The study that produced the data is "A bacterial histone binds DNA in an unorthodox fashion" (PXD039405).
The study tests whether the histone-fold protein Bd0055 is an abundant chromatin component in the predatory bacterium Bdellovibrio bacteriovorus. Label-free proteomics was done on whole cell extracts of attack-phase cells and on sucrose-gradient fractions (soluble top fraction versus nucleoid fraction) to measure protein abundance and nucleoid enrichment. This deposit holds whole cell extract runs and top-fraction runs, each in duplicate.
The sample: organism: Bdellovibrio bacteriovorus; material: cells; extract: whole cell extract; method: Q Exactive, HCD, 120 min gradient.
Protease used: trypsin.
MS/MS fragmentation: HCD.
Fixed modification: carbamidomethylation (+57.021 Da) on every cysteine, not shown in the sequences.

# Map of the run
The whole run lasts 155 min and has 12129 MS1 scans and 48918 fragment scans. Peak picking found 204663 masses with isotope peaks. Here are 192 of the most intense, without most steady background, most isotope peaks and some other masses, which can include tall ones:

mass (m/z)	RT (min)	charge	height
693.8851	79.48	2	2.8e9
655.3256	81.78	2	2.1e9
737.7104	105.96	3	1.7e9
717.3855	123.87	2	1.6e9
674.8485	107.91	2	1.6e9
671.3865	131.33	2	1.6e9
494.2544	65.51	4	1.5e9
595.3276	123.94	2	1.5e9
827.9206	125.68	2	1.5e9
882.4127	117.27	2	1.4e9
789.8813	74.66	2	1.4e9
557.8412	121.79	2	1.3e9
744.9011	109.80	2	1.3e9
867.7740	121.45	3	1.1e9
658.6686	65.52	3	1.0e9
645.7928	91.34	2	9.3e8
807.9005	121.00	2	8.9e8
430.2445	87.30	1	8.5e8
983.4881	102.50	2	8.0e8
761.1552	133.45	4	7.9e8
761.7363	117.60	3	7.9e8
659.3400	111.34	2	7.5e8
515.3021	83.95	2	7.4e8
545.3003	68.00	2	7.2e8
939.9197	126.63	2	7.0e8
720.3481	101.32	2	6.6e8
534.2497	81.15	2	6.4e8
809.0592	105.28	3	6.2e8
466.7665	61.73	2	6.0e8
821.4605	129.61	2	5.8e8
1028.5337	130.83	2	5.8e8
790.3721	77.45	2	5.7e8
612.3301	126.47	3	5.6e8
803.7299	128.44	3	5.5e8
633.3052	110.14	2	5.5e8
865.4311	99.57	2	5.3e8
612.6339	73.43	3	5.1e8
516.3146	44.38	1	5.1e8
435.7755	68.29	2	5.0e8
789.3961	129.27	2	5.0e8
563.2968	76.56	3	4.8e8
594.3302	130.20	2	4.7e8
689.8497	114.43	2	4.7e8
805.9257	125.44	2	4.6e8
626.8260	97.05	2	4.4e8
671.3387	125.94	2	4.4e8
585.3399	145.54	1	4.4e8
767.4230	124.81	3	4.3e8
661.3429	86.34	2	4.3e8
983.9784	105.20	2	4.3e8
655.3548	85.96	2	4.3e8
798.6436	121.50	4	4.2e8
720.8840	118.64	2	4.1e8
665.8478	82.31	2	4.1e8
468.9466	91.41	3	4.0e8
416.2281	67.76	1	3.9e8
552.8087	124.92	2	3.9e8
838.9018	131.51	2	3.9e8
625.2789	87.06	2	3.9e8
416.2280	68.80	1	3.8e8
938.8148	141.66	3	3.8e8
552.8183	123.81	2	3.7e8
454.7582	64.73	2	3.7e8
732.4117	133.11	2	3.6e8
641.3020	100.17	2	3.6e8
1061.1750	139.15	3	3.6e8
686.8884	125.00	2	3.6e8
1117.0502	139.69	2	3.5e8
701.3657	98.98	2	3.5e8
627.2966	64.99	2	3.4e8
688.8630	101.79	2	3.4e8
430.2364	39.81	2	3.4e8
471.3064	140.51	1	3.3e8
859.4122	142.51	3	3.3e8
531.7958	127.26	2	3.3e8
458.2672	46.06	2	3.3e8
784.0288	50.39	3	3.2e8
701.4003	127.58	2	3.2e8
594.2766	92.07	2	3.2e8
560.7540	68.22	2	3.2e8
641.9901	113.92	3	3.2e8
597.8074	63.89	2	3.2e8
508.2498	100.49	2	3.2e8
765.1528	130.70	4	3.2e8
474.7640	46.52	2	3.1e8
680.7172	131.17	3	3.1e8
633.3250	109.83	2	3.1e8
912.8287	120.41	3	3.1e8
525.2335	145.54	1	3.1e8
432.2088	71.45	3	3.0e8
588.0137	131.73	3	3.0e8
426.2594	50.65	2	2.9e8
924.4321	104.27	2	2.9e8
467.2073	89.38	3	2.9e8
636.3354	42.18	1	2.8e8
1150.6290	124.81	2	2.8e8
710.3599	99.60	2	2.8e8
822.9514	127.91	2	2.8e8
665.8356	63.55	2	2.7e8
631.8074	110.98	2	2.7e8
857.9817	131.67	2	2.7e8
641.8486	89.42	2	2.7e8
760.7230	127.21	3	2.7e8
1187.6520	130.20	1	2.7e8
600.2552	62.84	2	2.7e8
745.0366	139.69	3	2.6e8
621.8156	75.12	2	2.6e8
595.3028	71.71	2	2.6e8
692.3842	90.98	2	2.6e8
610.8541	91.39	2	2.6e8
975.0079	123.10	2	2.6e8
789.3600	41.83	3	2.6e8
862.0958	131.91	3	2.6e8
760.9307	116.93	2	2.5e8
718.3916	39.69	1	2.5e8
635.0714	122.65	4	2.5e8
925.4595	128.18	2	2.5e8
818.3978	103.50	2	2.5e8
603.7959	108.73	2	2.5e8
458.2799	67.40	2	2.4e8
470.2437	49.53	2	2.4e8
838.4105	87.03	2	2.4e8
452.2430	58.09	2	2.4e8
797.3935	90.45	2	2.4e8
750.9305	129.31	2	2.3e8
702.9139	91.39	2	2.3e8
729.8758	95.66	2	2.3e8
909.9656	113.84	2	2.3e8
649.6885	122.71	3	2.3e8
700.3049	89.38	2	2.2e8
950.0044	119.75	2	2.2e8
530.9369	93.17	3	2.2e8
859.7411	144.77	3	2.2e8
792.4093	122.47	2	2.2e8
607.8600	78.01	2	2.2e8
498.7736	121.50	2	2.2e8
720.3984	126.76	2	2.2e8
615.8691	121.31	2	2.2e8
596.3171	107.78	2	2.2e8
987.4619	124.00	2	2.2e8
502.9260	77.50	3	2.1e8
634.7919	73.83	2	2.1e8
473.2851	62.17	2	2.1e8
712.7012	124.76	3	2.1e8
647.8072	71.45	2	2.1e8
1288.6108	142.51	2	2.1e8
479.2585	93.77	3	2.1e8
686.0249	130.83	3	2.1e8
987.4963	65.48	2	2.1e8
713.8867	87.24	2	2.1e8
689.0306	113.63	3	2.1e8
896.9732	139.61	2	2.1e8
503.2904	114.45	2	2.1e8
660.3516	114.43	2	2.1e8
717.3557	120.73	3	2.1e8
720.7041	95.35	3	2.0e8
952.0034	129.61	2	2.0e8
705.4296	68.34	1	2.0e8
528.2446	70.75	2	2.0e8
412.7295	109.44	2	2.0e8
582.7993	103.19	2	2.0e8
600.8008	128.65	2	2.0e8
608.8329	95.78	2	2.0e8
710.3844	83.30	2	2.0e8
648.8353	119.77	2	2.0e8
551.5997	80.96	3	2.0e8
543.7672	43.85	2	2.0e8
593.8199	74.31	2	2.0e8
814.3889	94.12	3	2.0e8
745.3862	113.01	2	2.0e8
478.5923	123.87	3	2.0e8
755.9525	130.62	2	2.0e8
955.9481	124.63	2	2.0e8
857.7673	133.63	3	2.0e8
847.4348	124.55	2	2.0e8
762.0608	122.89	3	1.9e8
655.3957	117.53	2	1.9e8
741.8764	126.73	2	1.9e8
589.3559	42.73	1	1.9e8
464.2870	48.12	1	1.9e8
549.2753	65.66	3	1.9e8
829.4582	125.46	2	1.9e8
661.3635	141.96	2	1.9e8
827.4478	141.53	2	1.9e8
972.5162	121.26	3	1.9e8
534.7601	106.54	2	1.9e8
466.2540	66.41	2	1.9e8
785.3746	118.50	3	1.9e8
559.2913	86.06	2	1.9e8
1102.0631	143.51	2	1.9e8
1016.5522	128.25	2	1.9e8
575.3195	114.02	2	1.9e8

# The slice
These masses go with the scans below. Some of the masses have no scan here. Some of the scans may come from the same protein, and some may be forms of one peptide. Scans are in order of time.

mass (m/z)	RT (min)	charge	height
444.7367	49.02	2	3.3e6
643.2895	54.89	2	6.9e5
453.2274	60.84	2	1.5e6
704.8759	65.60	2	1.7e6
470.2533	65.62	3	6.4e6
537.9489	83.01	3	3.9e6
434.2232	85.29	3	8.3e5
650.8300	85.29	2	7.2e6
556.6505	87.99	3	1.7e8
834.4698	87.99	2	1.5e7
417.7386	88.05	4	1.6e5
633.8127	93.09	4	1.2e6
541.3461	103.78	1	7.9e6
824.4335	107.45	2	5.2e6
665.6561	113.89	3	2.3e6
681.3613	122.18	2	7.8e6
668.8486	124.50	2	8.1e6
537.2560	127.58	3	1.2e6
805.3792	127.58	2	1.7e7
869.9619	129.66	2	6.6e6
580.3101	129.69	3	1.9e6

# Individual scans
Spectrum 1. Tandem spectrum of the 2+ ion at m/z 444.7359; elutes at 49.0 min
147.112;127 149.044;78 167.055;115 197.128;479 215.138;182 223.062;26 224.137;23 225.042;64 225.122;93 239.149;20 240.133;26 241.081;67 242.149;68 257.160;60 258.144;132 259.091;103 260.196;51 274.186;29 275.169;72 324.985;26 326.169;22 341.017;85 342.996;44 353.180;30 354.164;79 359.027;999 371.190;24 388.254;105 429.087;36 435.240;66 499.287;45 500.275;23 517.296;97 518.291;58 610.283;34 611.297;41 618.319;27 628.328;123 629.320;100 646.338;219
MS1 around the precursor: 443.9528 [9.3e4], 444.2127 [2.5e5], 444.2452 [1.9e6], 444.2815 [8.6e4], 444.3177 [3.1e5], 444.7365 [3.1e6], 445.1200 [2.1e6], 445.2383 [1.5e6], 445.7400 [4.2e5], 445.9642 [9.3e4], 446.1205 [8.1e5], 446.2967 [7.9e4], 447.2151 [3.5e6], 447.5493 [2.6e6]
Assignments: 646.338 (y(5)) | 215.138 (a(2)) | 258.144 (y(2)-NH3) | 147.112 (y(1)) | 628.328 (y(5)-H2O) | 388.254 (y(3)) | 517.296 (y(4)) | 225.122 (b(2)-H2O) | 354.164 (b(3)-H2O) | 275.169 (y(2)) | 257.160 (y(2)-H2O) | 499.287 (y(4)-H2O) | 353.180 (int(ELQ-H2O)) | 371.190 (int(ELQ)) | 500.275 (y(4)-NH3)
Candidate peptides: {"EIEELQK": "70%", "ELEELQK": "25%"}
Mass alone cannot separate the I and L versions.
Protein: Phenol 2-monooxygenase (Bd2437, Q6MKF7)

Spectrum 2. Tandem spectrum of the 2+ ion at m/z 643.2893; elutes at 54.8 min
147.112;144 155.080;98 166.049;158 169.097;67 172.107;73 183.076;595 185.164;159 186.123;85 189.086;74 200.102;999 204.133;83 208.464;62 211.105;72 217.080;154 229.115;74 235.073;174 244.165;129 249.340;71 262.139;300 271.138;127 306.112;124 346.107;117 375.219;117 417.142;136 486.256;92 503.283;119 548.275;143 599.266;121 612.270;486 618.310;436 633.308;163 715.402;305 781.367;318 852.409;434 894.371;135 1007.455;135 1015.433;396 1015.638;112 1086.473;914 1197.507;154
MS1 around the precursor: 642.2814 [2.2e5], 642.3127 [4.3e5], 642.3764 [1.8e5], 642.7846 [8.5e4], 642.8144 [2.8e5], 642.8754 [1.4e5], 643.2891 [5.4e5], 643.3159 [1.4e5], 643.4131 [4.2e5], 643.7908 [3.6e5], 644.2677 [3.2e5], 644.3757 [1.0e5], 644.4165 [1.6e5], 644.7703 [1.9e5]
Assignments: 200.102 (b(2)) | 1086.473 (y(9)) | 183.076 (b(2)-NH3) | 618.310 (y(5)) | 1015.433 (y(8)) | 781.367 (y(6)) | 262.139 (y(2)) | 235.073 (int(M[Oxidation]S)) | 1197.507 (y(10)-NH3) | 147.112 (y(1)) | 271.138 (b(3)) | 306.112 (int(AM[Oxidation]S)) | 503.283 (y(4)) | 375.219 (y(3)) | 486.256 (y(4)-NH3) | 229.115 (int(ID)) | 172.107 (a(2))
Candidate peptides: {"AQAM[Oxidation]SYDQIDK": "99%"}
Protein: a variant or close relative of Elongation factor Tu (tuf, Q6MJ00)

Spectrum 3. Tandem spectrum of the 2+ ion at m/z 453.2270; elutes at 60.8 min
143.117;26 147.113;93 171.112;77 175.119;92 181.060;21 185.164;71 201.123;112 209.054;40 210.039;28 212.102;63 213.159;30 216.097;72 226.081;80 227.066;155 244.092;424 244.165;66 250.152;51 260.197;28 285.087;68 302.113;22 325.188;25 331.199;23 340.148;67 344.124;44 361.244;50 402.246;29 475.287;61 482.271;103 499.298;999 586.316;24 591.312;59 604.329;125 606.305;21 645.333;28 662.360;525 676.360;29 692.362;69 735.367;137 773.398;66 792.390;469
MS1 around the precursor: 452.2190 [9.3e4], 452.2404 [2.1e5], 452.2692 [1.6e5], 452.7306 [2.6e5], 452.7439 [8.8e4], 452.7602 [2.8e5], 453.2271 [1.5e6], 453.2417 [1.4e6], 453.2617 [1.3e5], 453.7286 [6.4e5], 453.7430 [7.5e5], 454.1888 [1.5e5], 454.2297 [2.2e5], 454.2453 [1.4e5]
Assignments: 499.298 (y(4)) | 662.360 (y(5)) | 244.092 (b(2)) | 227.066 (b(2)-NH3) | 482.271 (y(4)-NH3) | 175.119 (y(1)) | 226.081 (b(2)-H2O) | 216.097 (a(2)) | 773.398 (y(6)-NH3) | 212.102 (int(PN)) | 250.152 (y(4)²⁺) | 402.246 (y(3)) | 645.333 (y(5)-NH3) | 325.188 (int(PNL))
Candidate peptides: {"DQYPNLR": "99%"}
Protein: Phenol 2-monooxygenase (Bd2437, Q6MKF7)
Apparently also in the isolation window: LGMENTLK (2+, m/z 453.24): 147.113 (y(1)) | 171.112 (b(2)) | 260.197 (y(2)) | 361.244 (y(3)) | 475.287 (y(4)) | 604.329 (y(5)) | 735.367 (y(6)) | 792.390 (y(7))

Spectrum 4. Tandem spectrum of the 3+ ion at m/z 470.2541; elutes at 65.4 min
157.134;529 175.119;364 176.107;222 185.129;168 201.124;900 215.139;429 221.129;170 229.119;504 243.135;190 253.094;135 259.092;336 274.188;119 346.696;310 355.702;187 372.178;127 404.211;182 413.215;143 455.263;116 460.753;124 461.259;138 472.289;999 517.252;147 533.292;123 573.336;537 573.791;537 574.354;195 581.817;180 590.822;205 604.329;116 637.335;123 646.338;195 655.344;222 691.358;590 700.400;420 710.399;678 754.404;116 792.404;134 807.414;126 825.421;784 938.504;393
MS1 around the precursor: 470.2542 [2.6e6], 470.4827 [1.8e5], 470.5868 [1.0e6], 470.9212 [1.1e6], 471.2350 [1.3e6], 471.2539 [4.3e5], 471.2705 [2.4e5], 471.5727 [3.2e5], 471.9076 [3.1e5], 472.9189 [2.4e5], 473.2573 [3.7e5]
Assignments: 472.289 (y(4)) | 201.124 (a(2)) | 825.421 (y(7)) | 710.399 (y(6)) | 573.336 (y(5)) | 229.119 (b(2)) | 215.139 (int(EI-CO)) | 938.504 (y(8)) | 175.119 (y(1)) | 259.092 (int(EE)) | 346.696 (y(6)-H2O²⁺) | 655.344 (y(11)²⁺) | 590.822 (y(10)²⁺) | 646.338 (y(11)-H2O²⁺) | 243.135 (int(EI)) | 355.702 (y(6)²⁺) | 404.211 (y(7)-H2O²⁺) | 581.817 (y(10)-H2O²⁺) | 413.215 (y(7)²⁺) | 461.259 (y(8)-H2O²⁺ isotope) | 253.094 (int(DH)) | 372.178 (int(EEI)) | 807.414 (y(7)-H2O) | 460.753 (y(8)-H2O²⁺) | 274.188 (y(2)) | 455.263 (y(4)-NH3)
Candidate peptides: {"VEEIIDHTPTVR": "99%"}
Protein: Phenol 2-monooxygenase (Bd2437, Q6MKF7)

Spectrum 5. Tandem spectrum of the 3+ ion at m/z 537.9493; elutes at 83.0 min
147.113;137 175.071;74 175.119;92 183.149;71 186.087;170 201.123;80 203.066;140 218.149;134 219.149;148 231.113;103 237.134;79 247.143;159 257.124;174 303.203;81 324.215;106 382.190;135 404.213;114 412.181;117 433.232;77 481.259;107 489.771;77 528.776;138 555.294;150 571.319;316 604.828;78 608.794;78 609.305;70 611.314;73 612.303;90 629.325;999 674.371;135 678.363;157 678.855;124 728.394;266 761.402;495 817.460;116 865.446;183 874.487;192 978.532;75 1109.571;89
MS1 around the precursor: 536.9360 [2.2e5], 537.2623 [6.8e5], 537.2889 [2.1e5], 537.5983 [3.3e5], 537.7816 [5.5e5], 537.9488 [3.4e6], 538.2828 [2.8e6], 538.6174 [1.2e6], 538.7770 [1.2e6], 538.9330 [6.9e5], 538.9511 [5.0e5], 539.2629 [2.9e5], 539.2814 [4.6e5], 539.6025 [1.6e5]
Assignments: 629.325 (y(6)) | 728.394 (y(7)) | 865.446 (y(8)) | 257.124 (b(3)) | 186.087 (int(GQ)) | 247.143 (int(FV)) | 678.363 (y(12)²⁺) | 555.294 (y(10)²⁺) | 219.149 (int(FV-CO)) | 147.113 (y(1)) | 382.190 (int(MLH)) | 218.149 (y(2)) | 412.181 (int(PQGE)) | 404.213 (y(4)) | 481.259 (y(9)-NH3²⁺) | 612.303 (y(6)-NH3) | 1109.571 (y(10)) | 201.123 (y(2)-NH3) | 237.134 (int(HV)) | 604.828 (y(11)²⁺) | 433.232 (y(8)²⁺) | 489.771 (y(9)²⁺) | 978.532 (y(9)) | 611.314 (y(6)-H2O)
Candidate peptides: {"AGQFVMLHVPQGEAK": "99%"}
Protein: Phenol 2-monooxygenase (Bd2437, Q6MKF7)

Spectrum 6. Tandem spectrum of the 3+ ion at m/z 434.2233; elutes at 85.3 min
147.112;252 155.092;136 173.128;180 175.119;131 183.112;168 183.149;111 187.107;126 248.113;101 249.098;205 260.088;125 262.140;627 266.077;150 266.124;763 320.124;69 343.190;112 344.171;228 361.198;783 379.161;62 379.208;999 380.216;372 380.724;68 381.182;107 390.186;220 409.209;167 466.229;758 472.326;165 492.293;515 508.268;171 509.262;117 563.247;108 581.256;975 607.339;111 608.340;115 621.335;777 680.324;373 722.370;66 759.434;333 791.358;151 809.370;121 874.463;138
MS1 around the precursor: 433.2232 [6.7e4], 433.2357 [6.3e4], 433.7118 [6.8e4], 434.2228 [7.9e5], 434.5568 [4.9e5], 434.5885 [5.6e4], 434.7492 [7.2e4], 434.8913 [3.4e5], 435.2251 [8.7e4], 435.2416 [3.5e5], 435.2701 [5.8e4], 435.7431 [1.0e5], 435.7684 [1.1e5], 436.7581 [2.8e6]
Assignments: 379.208 (b(3)) | 581.256 (y(5)) | 361.198 (b(3)-H2O) | 621.335 (b(5)) | 266.124 (b(2)) | 466.229 (y(4)) | 262.140 (y(2)) | 492.293 (b(4)) | 680.324 (y(6)) | 147.112 (y(1)) | 249.098 (b(2)-NH3) | 409.209 (y(3)) | 791.358 (y(7)-H2O) | 809.370 (y(7)) | 509.262 (y(9)-H2O²⁺) | 563.247 (y(5)-H2O) | 248.113 (b(2)-H2O) | 320.124 (int(DGF))
Candidate peptides: {"HQLLEVDGFDK": "99%"}
Protein: Phenol 2-monooxygenase (Bd2437, Q6MKF7)

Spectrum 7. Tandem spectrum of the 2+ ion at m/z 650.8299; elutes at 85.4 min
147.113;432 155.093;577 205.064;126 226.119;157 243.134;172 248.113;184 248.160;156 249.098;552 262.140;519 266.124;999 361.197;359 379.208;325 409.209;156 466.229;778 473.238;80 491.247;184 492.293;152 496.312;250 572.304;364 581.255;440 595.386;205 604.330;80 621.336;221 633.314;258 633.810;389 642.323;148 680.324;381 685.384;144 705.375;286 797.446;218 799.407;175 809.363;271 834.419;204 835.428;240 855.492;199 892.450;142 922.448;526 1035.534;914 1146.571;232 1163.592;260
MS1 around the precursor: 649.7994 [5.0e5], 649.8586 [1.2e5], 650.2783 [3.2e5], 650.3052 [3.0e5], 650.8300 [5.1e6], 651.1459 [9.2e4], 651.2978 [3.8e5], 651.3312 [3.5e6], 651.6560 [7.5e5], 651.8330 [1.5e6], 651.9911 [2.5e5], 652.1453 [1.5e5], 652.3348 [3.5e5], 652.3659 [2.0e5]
The same neutral mass as scan 6, in a different charge state and at about the same time. The peaks in common include scan 6's b(5), y(1), y(2), y(3), y(4), y(5), y(6) and y(7).
Assignments: 266.124 (b(2)) | 1035.534 (y(9)) | 466.229 (y(4)) | 249.098 (b(2)-NH3) | 922.448 (y(8)) | 262.140 (y(2)) | 581.255 (y(5)) | 147.113 (y(1)) | 680.324 (y(6)) | 361.197 (b(3)-H2O) | 379.208 (b(3)) | 809.363 (y(7)) | 1163.592 (y(10)) | 835.428 (b(7)) | 1146.571 (y(10)-NH3) | 621.336 (b(5)) | 248.113 (b(2)-H2O) | 243.134 (int(LE)) | 409.209 (y(3)) | 492.293 (b(4)) | 892.450 (b(8))
Candidate peptides: {"HQLLEVDGFDK": "99%"}
Protein: Phenol 2-monooxygenase (Bd2437, Q6MKF7)

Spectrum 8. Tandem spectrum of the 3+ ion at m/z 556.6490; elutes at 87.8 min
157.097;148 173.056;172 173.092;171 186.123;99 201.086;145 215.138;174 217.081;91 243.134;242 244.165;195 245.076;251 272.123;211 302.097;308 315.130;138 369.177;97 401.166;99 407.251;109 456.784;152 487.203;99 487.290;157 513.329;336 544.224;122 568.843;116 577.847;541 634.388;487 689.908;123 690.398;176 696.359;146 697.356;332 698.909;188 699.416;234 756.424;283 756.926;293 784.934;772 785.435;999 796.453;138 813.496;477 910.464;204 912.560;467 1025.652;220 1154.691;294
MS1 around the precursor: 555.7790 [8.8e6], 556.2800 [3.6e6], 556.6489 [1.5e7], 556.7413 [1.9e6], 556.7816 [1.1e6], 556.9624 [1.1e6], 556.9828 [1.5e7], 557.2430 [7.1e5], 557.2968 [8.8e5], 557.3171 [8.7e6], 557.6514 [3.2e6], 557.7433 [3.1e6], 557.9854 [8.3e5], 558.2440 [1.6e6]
Assignments: 785.435 (y(14)²⁺ isotope) | 784.934 (y(14)²⁺) | 577.847 (y(10)²⁺) | 634.388 (y(11)²⁺) | 912.560 (y(8)) | 513.329 (y(9)²⁺) | 302.097 (int(GDE)) | 1154.691 (y(10)) | 756.926 (y(13)²⁺ isotope) | 756.424 (y(13)²⁺) | 245.076 (int(DE)) | 243.134 (int(EI)) | 699.416 (y(12)²⁺ isotope) | 1025.652 (y(9)) | 272.123 (b(3)) | 698.909 (y(12)²⁺) | 690.398 (y(12)-NH3²⁺) | 215.138 (int(EI-CO)) | 173.056 (int(GD)) | 456.784 (y(8)²⁺) | 157.097 (b(2)) | 689.908 (y(12)-H2O²⁺) | 568.843 (y(10)-H2O²⁺) | 401.166 (b(4)) | 487.203 (int(DEIE)) | 217.081 (int(DE-CO))
Candidate peptides: {"VGDEIEIIGIRPTQK": "99%"}
Protein: a variant or close relative of Elongation factor Tu (tuf, Q6MJ00)

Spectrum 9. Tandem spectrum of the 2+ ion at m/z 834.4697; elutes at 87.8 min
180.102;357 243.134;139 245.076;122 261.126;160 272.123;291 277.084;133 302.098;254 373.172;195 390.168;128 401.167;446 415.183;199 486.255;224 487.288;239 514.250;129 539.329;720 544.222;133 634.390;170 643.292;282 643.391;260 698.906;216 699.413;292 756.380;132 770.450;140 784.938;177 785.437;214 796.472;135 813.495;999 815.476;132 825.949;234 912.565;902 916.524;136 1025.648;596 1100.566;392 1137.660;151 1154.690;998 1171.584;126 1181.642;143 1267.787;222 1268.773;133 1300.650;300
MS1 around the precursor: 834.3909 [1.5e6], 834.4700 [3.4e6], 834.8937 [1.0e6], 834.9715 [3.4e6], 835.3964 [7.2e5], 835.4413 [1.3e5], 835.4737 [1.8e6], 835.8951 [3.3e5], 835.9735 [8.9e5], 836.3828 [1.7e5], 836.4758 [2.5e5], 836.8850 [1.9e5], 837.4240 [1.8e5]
The same neutral mass as scan 8, in a different charge state and at about the same time. The peaks in common include that scan's b(3), b(4), y(8), y(9), y(10), y(11)²⁺, y(12)²⁺ and y(14)²⁺.
Assignments: 1154.690 (y(10)) | 912.565 (y(8)) | 1025.648 (y(9)) | 401.167 (b(4)) | 699.413 (y(12)²⁺ isotope) | 272.123 (b(3)) | 643.292 (b(6)) | 302.098 (int(GDE)) | 825.949 (precursor-NH3²⁺) | 486.255 (a(5)) | 1267.787 (y(11)) | 698.906 (y(12)²⁺) | 785.437 (y(14)²⁺ isotope) | 415.183 (int(GDEI)) | 373.172 (a(4)) | 784.938 (y(14)²⁺) | 634.390 (y(11)²⁺) | 1137.660 (y(10)-NH3) | 243.134 (int(EI)) | 756.380 (b(7)) | 514.250 (b(5)) | 245.076 (int(DE))
Candidate peptides: {"VGDEIEIIGIRPTQK": "90%"}
Protein: a variant or close relative of Elongation factor Tu (tuf, Q6MJ00)

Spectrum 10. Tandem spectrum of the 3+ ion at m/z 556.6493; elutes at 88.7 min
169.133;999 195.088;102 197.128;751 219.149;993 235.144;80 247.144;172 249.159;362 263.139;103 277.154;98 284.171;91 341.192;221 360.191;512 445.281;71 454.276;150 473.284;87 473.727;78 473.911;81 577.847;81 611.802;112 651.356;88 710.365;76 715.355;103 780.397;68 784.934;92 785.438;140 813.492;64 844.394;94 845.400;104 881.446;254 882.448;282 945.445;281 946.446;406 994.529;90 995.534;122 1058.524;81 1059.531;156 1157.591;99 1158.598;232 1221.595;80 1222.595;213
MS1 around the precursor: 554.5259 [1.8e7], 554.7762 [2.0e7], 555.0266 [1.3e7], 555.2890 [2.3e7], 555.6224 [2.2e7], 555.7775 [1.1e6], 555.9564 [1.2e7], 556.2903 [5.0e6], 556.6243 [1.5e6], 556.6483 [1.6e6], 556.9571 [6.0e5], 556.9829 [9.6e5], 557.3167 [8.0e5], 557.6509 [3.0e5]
Assignments: 785.438 (y(14)²⁺ isotope) | 784.934 (y(14)²⁺) | 577.847 (y(10)²⁺)
Candidate peptides: {"VGDEIEIIGIRPTQK": "60%"}
Protein: a variant or close relative of Elongation factor Tu (tuf, Q6MJ00), if the peptide is right
Apparently also in the isolation window: FVPVYITENM[Oxidation]IGHK (3+, m/z 555.29): 247.144 (b(2)) | 284.171 (y(2)) | 341.192 (y(3)) | 454.276 (y(4)) | 715.355 (y(6)) | 844.394 (y(7)) | 945.445 (y(8)) | 1058.524 (y(9)) | 1221.595 (y(10))

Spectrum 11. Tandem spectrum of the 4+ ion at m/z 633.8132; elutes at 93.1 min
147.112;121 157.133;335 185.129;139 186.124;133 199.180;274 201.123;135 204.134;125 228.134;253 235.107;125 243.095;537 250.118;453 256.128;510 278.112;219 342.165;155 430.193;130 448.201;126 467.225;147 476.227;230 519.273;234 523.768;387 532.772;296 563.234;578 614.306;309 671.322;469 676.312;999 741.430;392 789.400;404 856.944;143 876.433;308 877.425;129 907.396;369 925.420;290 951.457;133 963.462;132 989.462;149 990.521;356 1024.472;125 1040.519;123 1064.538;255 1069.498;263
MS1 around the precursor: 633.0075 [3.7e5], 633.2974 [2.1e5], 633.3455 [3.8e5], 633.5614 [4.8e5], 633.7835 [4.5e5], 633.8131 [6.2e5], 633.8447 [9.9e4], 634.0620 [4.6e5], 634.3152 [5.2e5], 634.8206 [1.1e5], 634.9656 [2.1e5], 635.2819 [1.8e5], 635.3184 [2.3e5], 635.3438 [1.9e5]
Assignments: no ion series assigned
Candidate peptides: no peptide assigned

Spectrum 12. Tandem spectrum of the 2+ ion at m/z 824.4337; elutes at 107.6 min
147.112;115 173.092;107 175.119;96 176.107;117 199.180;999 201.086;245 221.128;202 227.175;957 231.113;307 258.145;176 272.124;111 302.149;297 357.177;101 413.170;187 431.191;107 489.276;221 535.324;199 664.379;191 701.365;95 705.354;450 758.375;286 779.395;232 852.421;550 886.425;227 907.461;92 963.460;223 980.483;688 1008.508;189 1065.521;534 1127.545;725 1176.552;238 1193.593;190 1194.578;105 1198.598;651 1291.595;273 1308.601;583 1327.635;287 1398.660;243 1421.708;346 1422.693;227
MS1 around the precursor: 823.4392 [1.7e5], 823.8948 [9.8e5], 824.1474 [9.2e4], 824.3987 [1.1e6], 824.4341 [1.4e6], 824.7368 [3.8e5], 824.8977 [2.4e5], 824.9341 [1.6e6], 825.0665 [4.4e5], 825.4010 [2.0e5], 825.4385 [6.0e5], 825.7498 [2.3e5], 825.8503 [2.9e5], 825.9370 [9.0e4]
Assignments: 199.180 (a(2)) | 227.175 (b(2)) | 1308.601 (y(11)) | 1065.521 (y(9)) | 1421.708 (y(12)) | 1291.595 (y(11)-NH3) | 1176.552 (y(10)-NH3) | 779.395 (y(6)) | 535.324 (y(4)) | 664.379 (y(5)) | 1193.593 (y(10)) | 1008.508 (y(8)) | 258.145 (y(2)-NH3) | 147.112 (y(1)) | 357.177 (int(IDQ)) | 907.461 (y(7))
Candidate peptides: {"ILIDQGTQDEFLQK": "99%"}
Protein: S-formylglutathione hydrolase (esd, Q6MPF6)
Apparently also in the isolation window: FTAEAFQFSETNVR (2+, m/z 823.90): 175.119 (y(1)) | 489.276 (y(4)) | 705.354 (y(6)) | 852.421 (y(7)) | 980.483 (y(8)) | 1127.545 (y(9)) | 1327.635 (y(11)) | 1398.660 (y(12))

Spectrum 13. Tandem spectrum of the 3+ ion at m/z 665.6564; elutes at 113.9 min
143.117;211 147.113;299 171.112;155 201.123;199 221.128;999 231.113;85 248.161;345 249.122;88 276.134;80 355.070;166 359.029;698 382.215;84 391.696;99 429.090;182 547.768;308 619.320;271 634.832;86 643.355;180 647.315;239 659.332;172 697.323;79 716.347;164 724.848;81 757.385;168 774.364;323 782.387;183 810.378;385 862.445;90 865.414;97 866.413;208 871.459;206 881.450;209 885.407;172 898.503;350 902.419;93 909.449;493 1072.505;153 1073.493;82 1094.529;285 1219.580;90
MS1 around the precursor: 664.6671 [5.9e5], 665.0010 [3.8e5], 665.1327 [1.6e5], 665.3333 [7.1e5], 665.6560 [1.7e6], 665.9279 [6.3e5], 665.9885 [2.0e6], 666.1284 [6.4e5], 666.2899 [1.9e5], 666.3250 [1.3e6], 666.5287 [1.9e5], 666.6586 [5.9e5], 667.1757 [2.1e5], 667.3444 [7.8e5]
Assignments: 221.128 (a(2)) | 248.161 (y(2)) | 147.113 (y(1)) | 201.123 (y(4)-NH3²⁺) | 757.385 (y(7)) | 1072.505 (y(9)) | 865.414 (b(15)-H2O²⁺) | 1219.580 (y(10)) | 249.122 (b(2)) | 231.113 (b(2)-H2O) | 724.848 (y(12)²⁺)
Candidate peptides: {"TFQGLTQFWEHDSAVTK": "90%"}
Protein: S-formylglutathione hydrolase (esd, Q6MPF6)

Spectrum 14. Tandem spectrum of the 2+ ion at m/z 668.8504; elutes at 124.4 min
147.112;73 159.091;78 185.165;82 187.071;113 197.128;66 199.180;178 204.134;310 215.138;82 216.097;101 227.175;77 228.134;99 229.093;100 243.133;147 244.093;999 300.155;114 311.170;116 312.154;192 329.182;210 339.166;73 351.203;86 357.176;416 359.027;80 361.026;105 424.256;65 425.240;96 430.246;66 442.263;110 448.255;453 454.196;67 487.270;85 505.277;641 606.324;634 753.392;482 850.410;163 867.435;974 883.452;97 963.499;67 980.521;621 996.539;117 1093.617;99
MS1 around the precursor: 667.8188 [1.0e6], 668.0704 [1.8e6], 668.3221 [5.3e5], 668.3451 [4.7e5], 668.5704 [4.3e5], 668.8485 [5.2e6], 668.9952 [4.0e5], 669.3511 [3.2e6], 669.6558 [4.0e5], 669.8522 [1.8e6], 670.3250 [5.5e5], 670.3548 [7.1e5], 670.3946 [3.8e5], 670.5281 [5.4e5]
Assignments: 244.093 (b(3)) | 867.435 (y(8)) | 505.277 (y(5)) | 606.324 (y(6)) | 980.521 (y(9)) | 753.392 (y(7)) | 448.255 (y(4)) | 357.176 (b(4)) | 204.134 (y(2)) | 329.182 (a(4)) | 199.180 (int(LL-CO)) | 850.410 (y(8)-NH3) | 243.133 (int(EL)) | 300.155 (int(GEL)) | 187.071 (int(GE)) | 216.097 (a(3)) | 228.134 (int(LN)) | 351.203 (y(3)) | 215.138 (int(EL-CO)) | 227.175 (int(LL)) | 339.166 (b(4)-H2O) | 147.112 (y(1)) | 963.499 (y(9)-NH3) | 430.246 (y(4)-H2O)
Candidate peptides: {"GGELLNFTGPFGK": "85%", "GGELINFTGPFGK": "10%"}
Mass alone cannot separate the I and L versions.
Protein: Phenol 2-monooxygenase (Bd2437, Q6MKF7)

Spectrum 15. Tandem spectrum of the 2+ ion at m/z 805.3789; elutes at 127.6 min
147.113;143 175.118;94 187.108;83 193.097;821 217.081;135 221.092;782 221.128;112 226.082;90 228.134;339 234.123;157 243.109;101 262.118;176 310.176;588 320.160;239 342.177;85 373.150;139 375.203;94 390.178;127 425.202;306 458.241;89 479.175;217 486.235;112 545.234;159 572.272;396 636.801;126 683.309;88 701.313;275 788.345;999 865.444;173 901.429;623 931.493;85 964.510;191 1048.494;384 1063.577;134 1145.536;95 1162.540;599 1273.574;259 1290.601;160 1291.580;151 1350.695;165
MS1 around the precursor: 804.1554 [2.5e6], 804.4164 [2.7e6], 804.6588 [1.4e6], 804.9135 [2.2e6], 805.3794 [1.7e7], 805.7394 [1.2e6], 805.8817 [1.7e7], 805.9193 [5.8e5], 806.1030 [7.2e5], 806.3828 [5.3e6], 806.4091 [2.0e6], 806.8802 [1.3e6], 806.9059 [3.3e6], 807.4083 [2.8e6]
Assignments: 788.345 (y(6)) | 193.097 (a(2)) | 221.092 (b(2)) | 901.429 (y(7)) | 1162.540 (y(9)) | 310.176 (y(2)) | 572.272 (y(4)) | 1048.494 (y(8)) | 228.134 (int(VQ)) | 425.202 (y(3)) | 701.313 (y(5)) | 1273.574 (y(10)-NH3) | 320.160 (b(3)) | 479.175 (int(SEFD)) | 262.118 (int(NF)) | 1290.601 (y(10)) | 545.234 (b(5)-NH3) | 234.123 (int(NF-CO)) | 147.113 (y(1)) | 217.081 (int(SE)) | 390.178 (int(QNF)) | 636.801 (y(10)-H2O²⁺) | 243.109 (int(QN)) | 375.203 (int(NFI)) | 683.309 (y(5)-H2O) | 342.177 (int(VQN))
Candidate peptides: {"GYVQNFISEFDYK": "99%"}
Protein: Phenol 2-monooxygenase (Bd2437, Q6MKF7)

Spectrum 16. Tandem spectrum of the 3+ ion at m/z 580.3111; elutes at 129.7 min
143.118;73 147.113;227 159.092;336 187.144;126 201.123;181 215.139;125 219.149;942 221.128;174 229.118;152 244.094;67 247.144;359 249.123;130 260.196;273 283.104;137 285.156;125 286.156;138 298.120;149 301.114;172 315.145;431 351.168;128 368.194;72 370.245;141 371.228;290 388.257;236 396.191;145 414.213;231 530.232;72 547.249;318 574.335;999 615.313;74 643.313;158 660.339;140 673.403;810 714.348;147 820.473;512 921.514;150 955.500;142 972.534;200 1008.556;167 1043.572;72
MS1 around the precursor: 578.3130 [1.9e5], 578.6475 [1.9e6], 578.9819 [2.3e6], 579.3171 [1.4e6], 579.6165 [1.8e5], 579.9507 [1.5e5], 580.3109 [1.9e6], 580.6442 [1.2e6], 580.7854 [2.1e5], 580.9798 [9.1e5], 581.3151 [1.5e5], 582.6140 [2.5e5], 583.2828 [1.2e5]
Assignments: 574.335 (y(4)) | 219.149 (a(2)) | 673.403 (y(5)) | 820.473 (y(6)) | 315.145 (int(WQ)) | 247.144 (b(2)) | 159.092 (W immonium) | 547.249 (b(5)) | 371.228 (y(3)-NH3) | 260.196 (y(2)) | 388.257 (y(3)) | 414.213 (int(VWQ)) | 147.113 (y(1)) | 201.123 (int(VE-CO)) | 221.128 (int(TF-CO)) | 301.114 (int(ENG)) | 1008.556 (y(8)) | 643.313 (b(6)-NH3) | 229.118 (int(VE)) | 921.514 (y(7)) | 714.348 (b(7)-NH3) | 370.245 (y(3)-H2O) | 660.339 (b(6)) | 286.156 (int(VW)) | 283.104 (int(ENG-H2O)) | 249.123 (int(TF)) | 285.156 (int(NGL)) | 530.232 (b(5)-NH3) | 244.094 (int(EN))
Candidate peptides: {"FVENGLASTFVWQLK": "99%"}
Protein: Phenol 2-monooxygenase (Bd2437, Q6MKF7)

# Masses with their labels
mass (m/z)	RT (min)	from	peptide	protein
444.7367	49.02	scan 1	EIEELQK (I or L uncertain)	Phenol 2-monooxygenase (Q6MKF7)
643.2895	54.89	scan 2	AQAM[Oxidation]SYDQIDK	a variant or close relative of tuf
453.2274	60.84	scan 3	DQYPNLR	Phenol 2-monooxygenase (Q6MKF7)
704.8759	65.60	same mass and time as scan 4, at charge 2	VEEIIDHTPTVR	Phenol 2-monooxygenase (Q6MKF7)
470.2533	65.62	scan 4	VEEIIDHTPTVR	Phenol 2-monooxygenase (Q6MKF7)
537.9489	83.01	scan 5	AGQFVMLHVPQGEAK	Phenol 2-monooxygenase (Q6MKF7)
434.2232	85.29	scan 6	HQLLEVDGFDK	Phenol 2-monooxygenase (Q6MKF7)
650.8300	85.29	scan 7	HQLLEVDGFDK	Phenol 2-monooxygenase (Q6MKF7)
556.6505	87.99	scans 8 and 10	VGDEIEIIGIRPTQK	a variant or close relative of tuf
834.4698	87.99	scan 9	VGDEIEIIGIRPTQK	a variant or close relative of tuf
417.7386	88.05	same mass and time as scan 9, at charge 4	VGDEIEIIGIRPTQK	a variant or close relative of tuf
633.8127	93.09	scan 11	unknown	-
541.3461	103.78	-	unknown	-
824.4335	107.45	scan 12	ILIDQGTQDEFLQK	esd
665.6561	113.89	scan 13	TFQGLTQFWEHDSAVTK	esd
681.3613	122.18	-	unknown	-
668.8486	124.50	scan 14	GGELLNFTGPFGK	Phenol 2-monooxygenase (Q6MKF7)
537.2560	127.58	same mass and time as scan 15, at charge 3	GYVQNFISEFDYK	Phenol 2-monooxygenase (Q6MKF7)
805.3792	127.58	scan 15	GYVQNFISEFDYK	Phenol 2-monooxygenase (Q6MKF7)
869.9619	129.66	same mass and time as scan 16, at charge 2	FVENGLASTFVWQLK	Phenol 2-monooxygenase (Q6MKF7)
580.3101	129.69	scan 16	FVENGLASTFVWQLK	Phenol 2-monooxygenase (Q6MKF7)

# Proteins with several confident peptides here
- Scans 1, 3, 4, 5, 6, 7, 14, 15 and 16: 8 peptides of Phenol 2-monooxygenase (Bd2437, Q6MKF7). These scans cover residues 12-23, 39-53, 77-104, 136-142, 160-166, 189-201 and 221-231 of its 240 residues.
- Scans 2, 8 and 9: 2 peptides of Elongation factor Tu (tuf, Q6MJ00) or of its close relatives. Scan 10 may belong here too.
- Scans 12 and 13: 2 peptides of S-formylglutathione hydrolase (esd, Q6MPF6). These scans cover residues 11-27 and 215-228 of its 276 residues.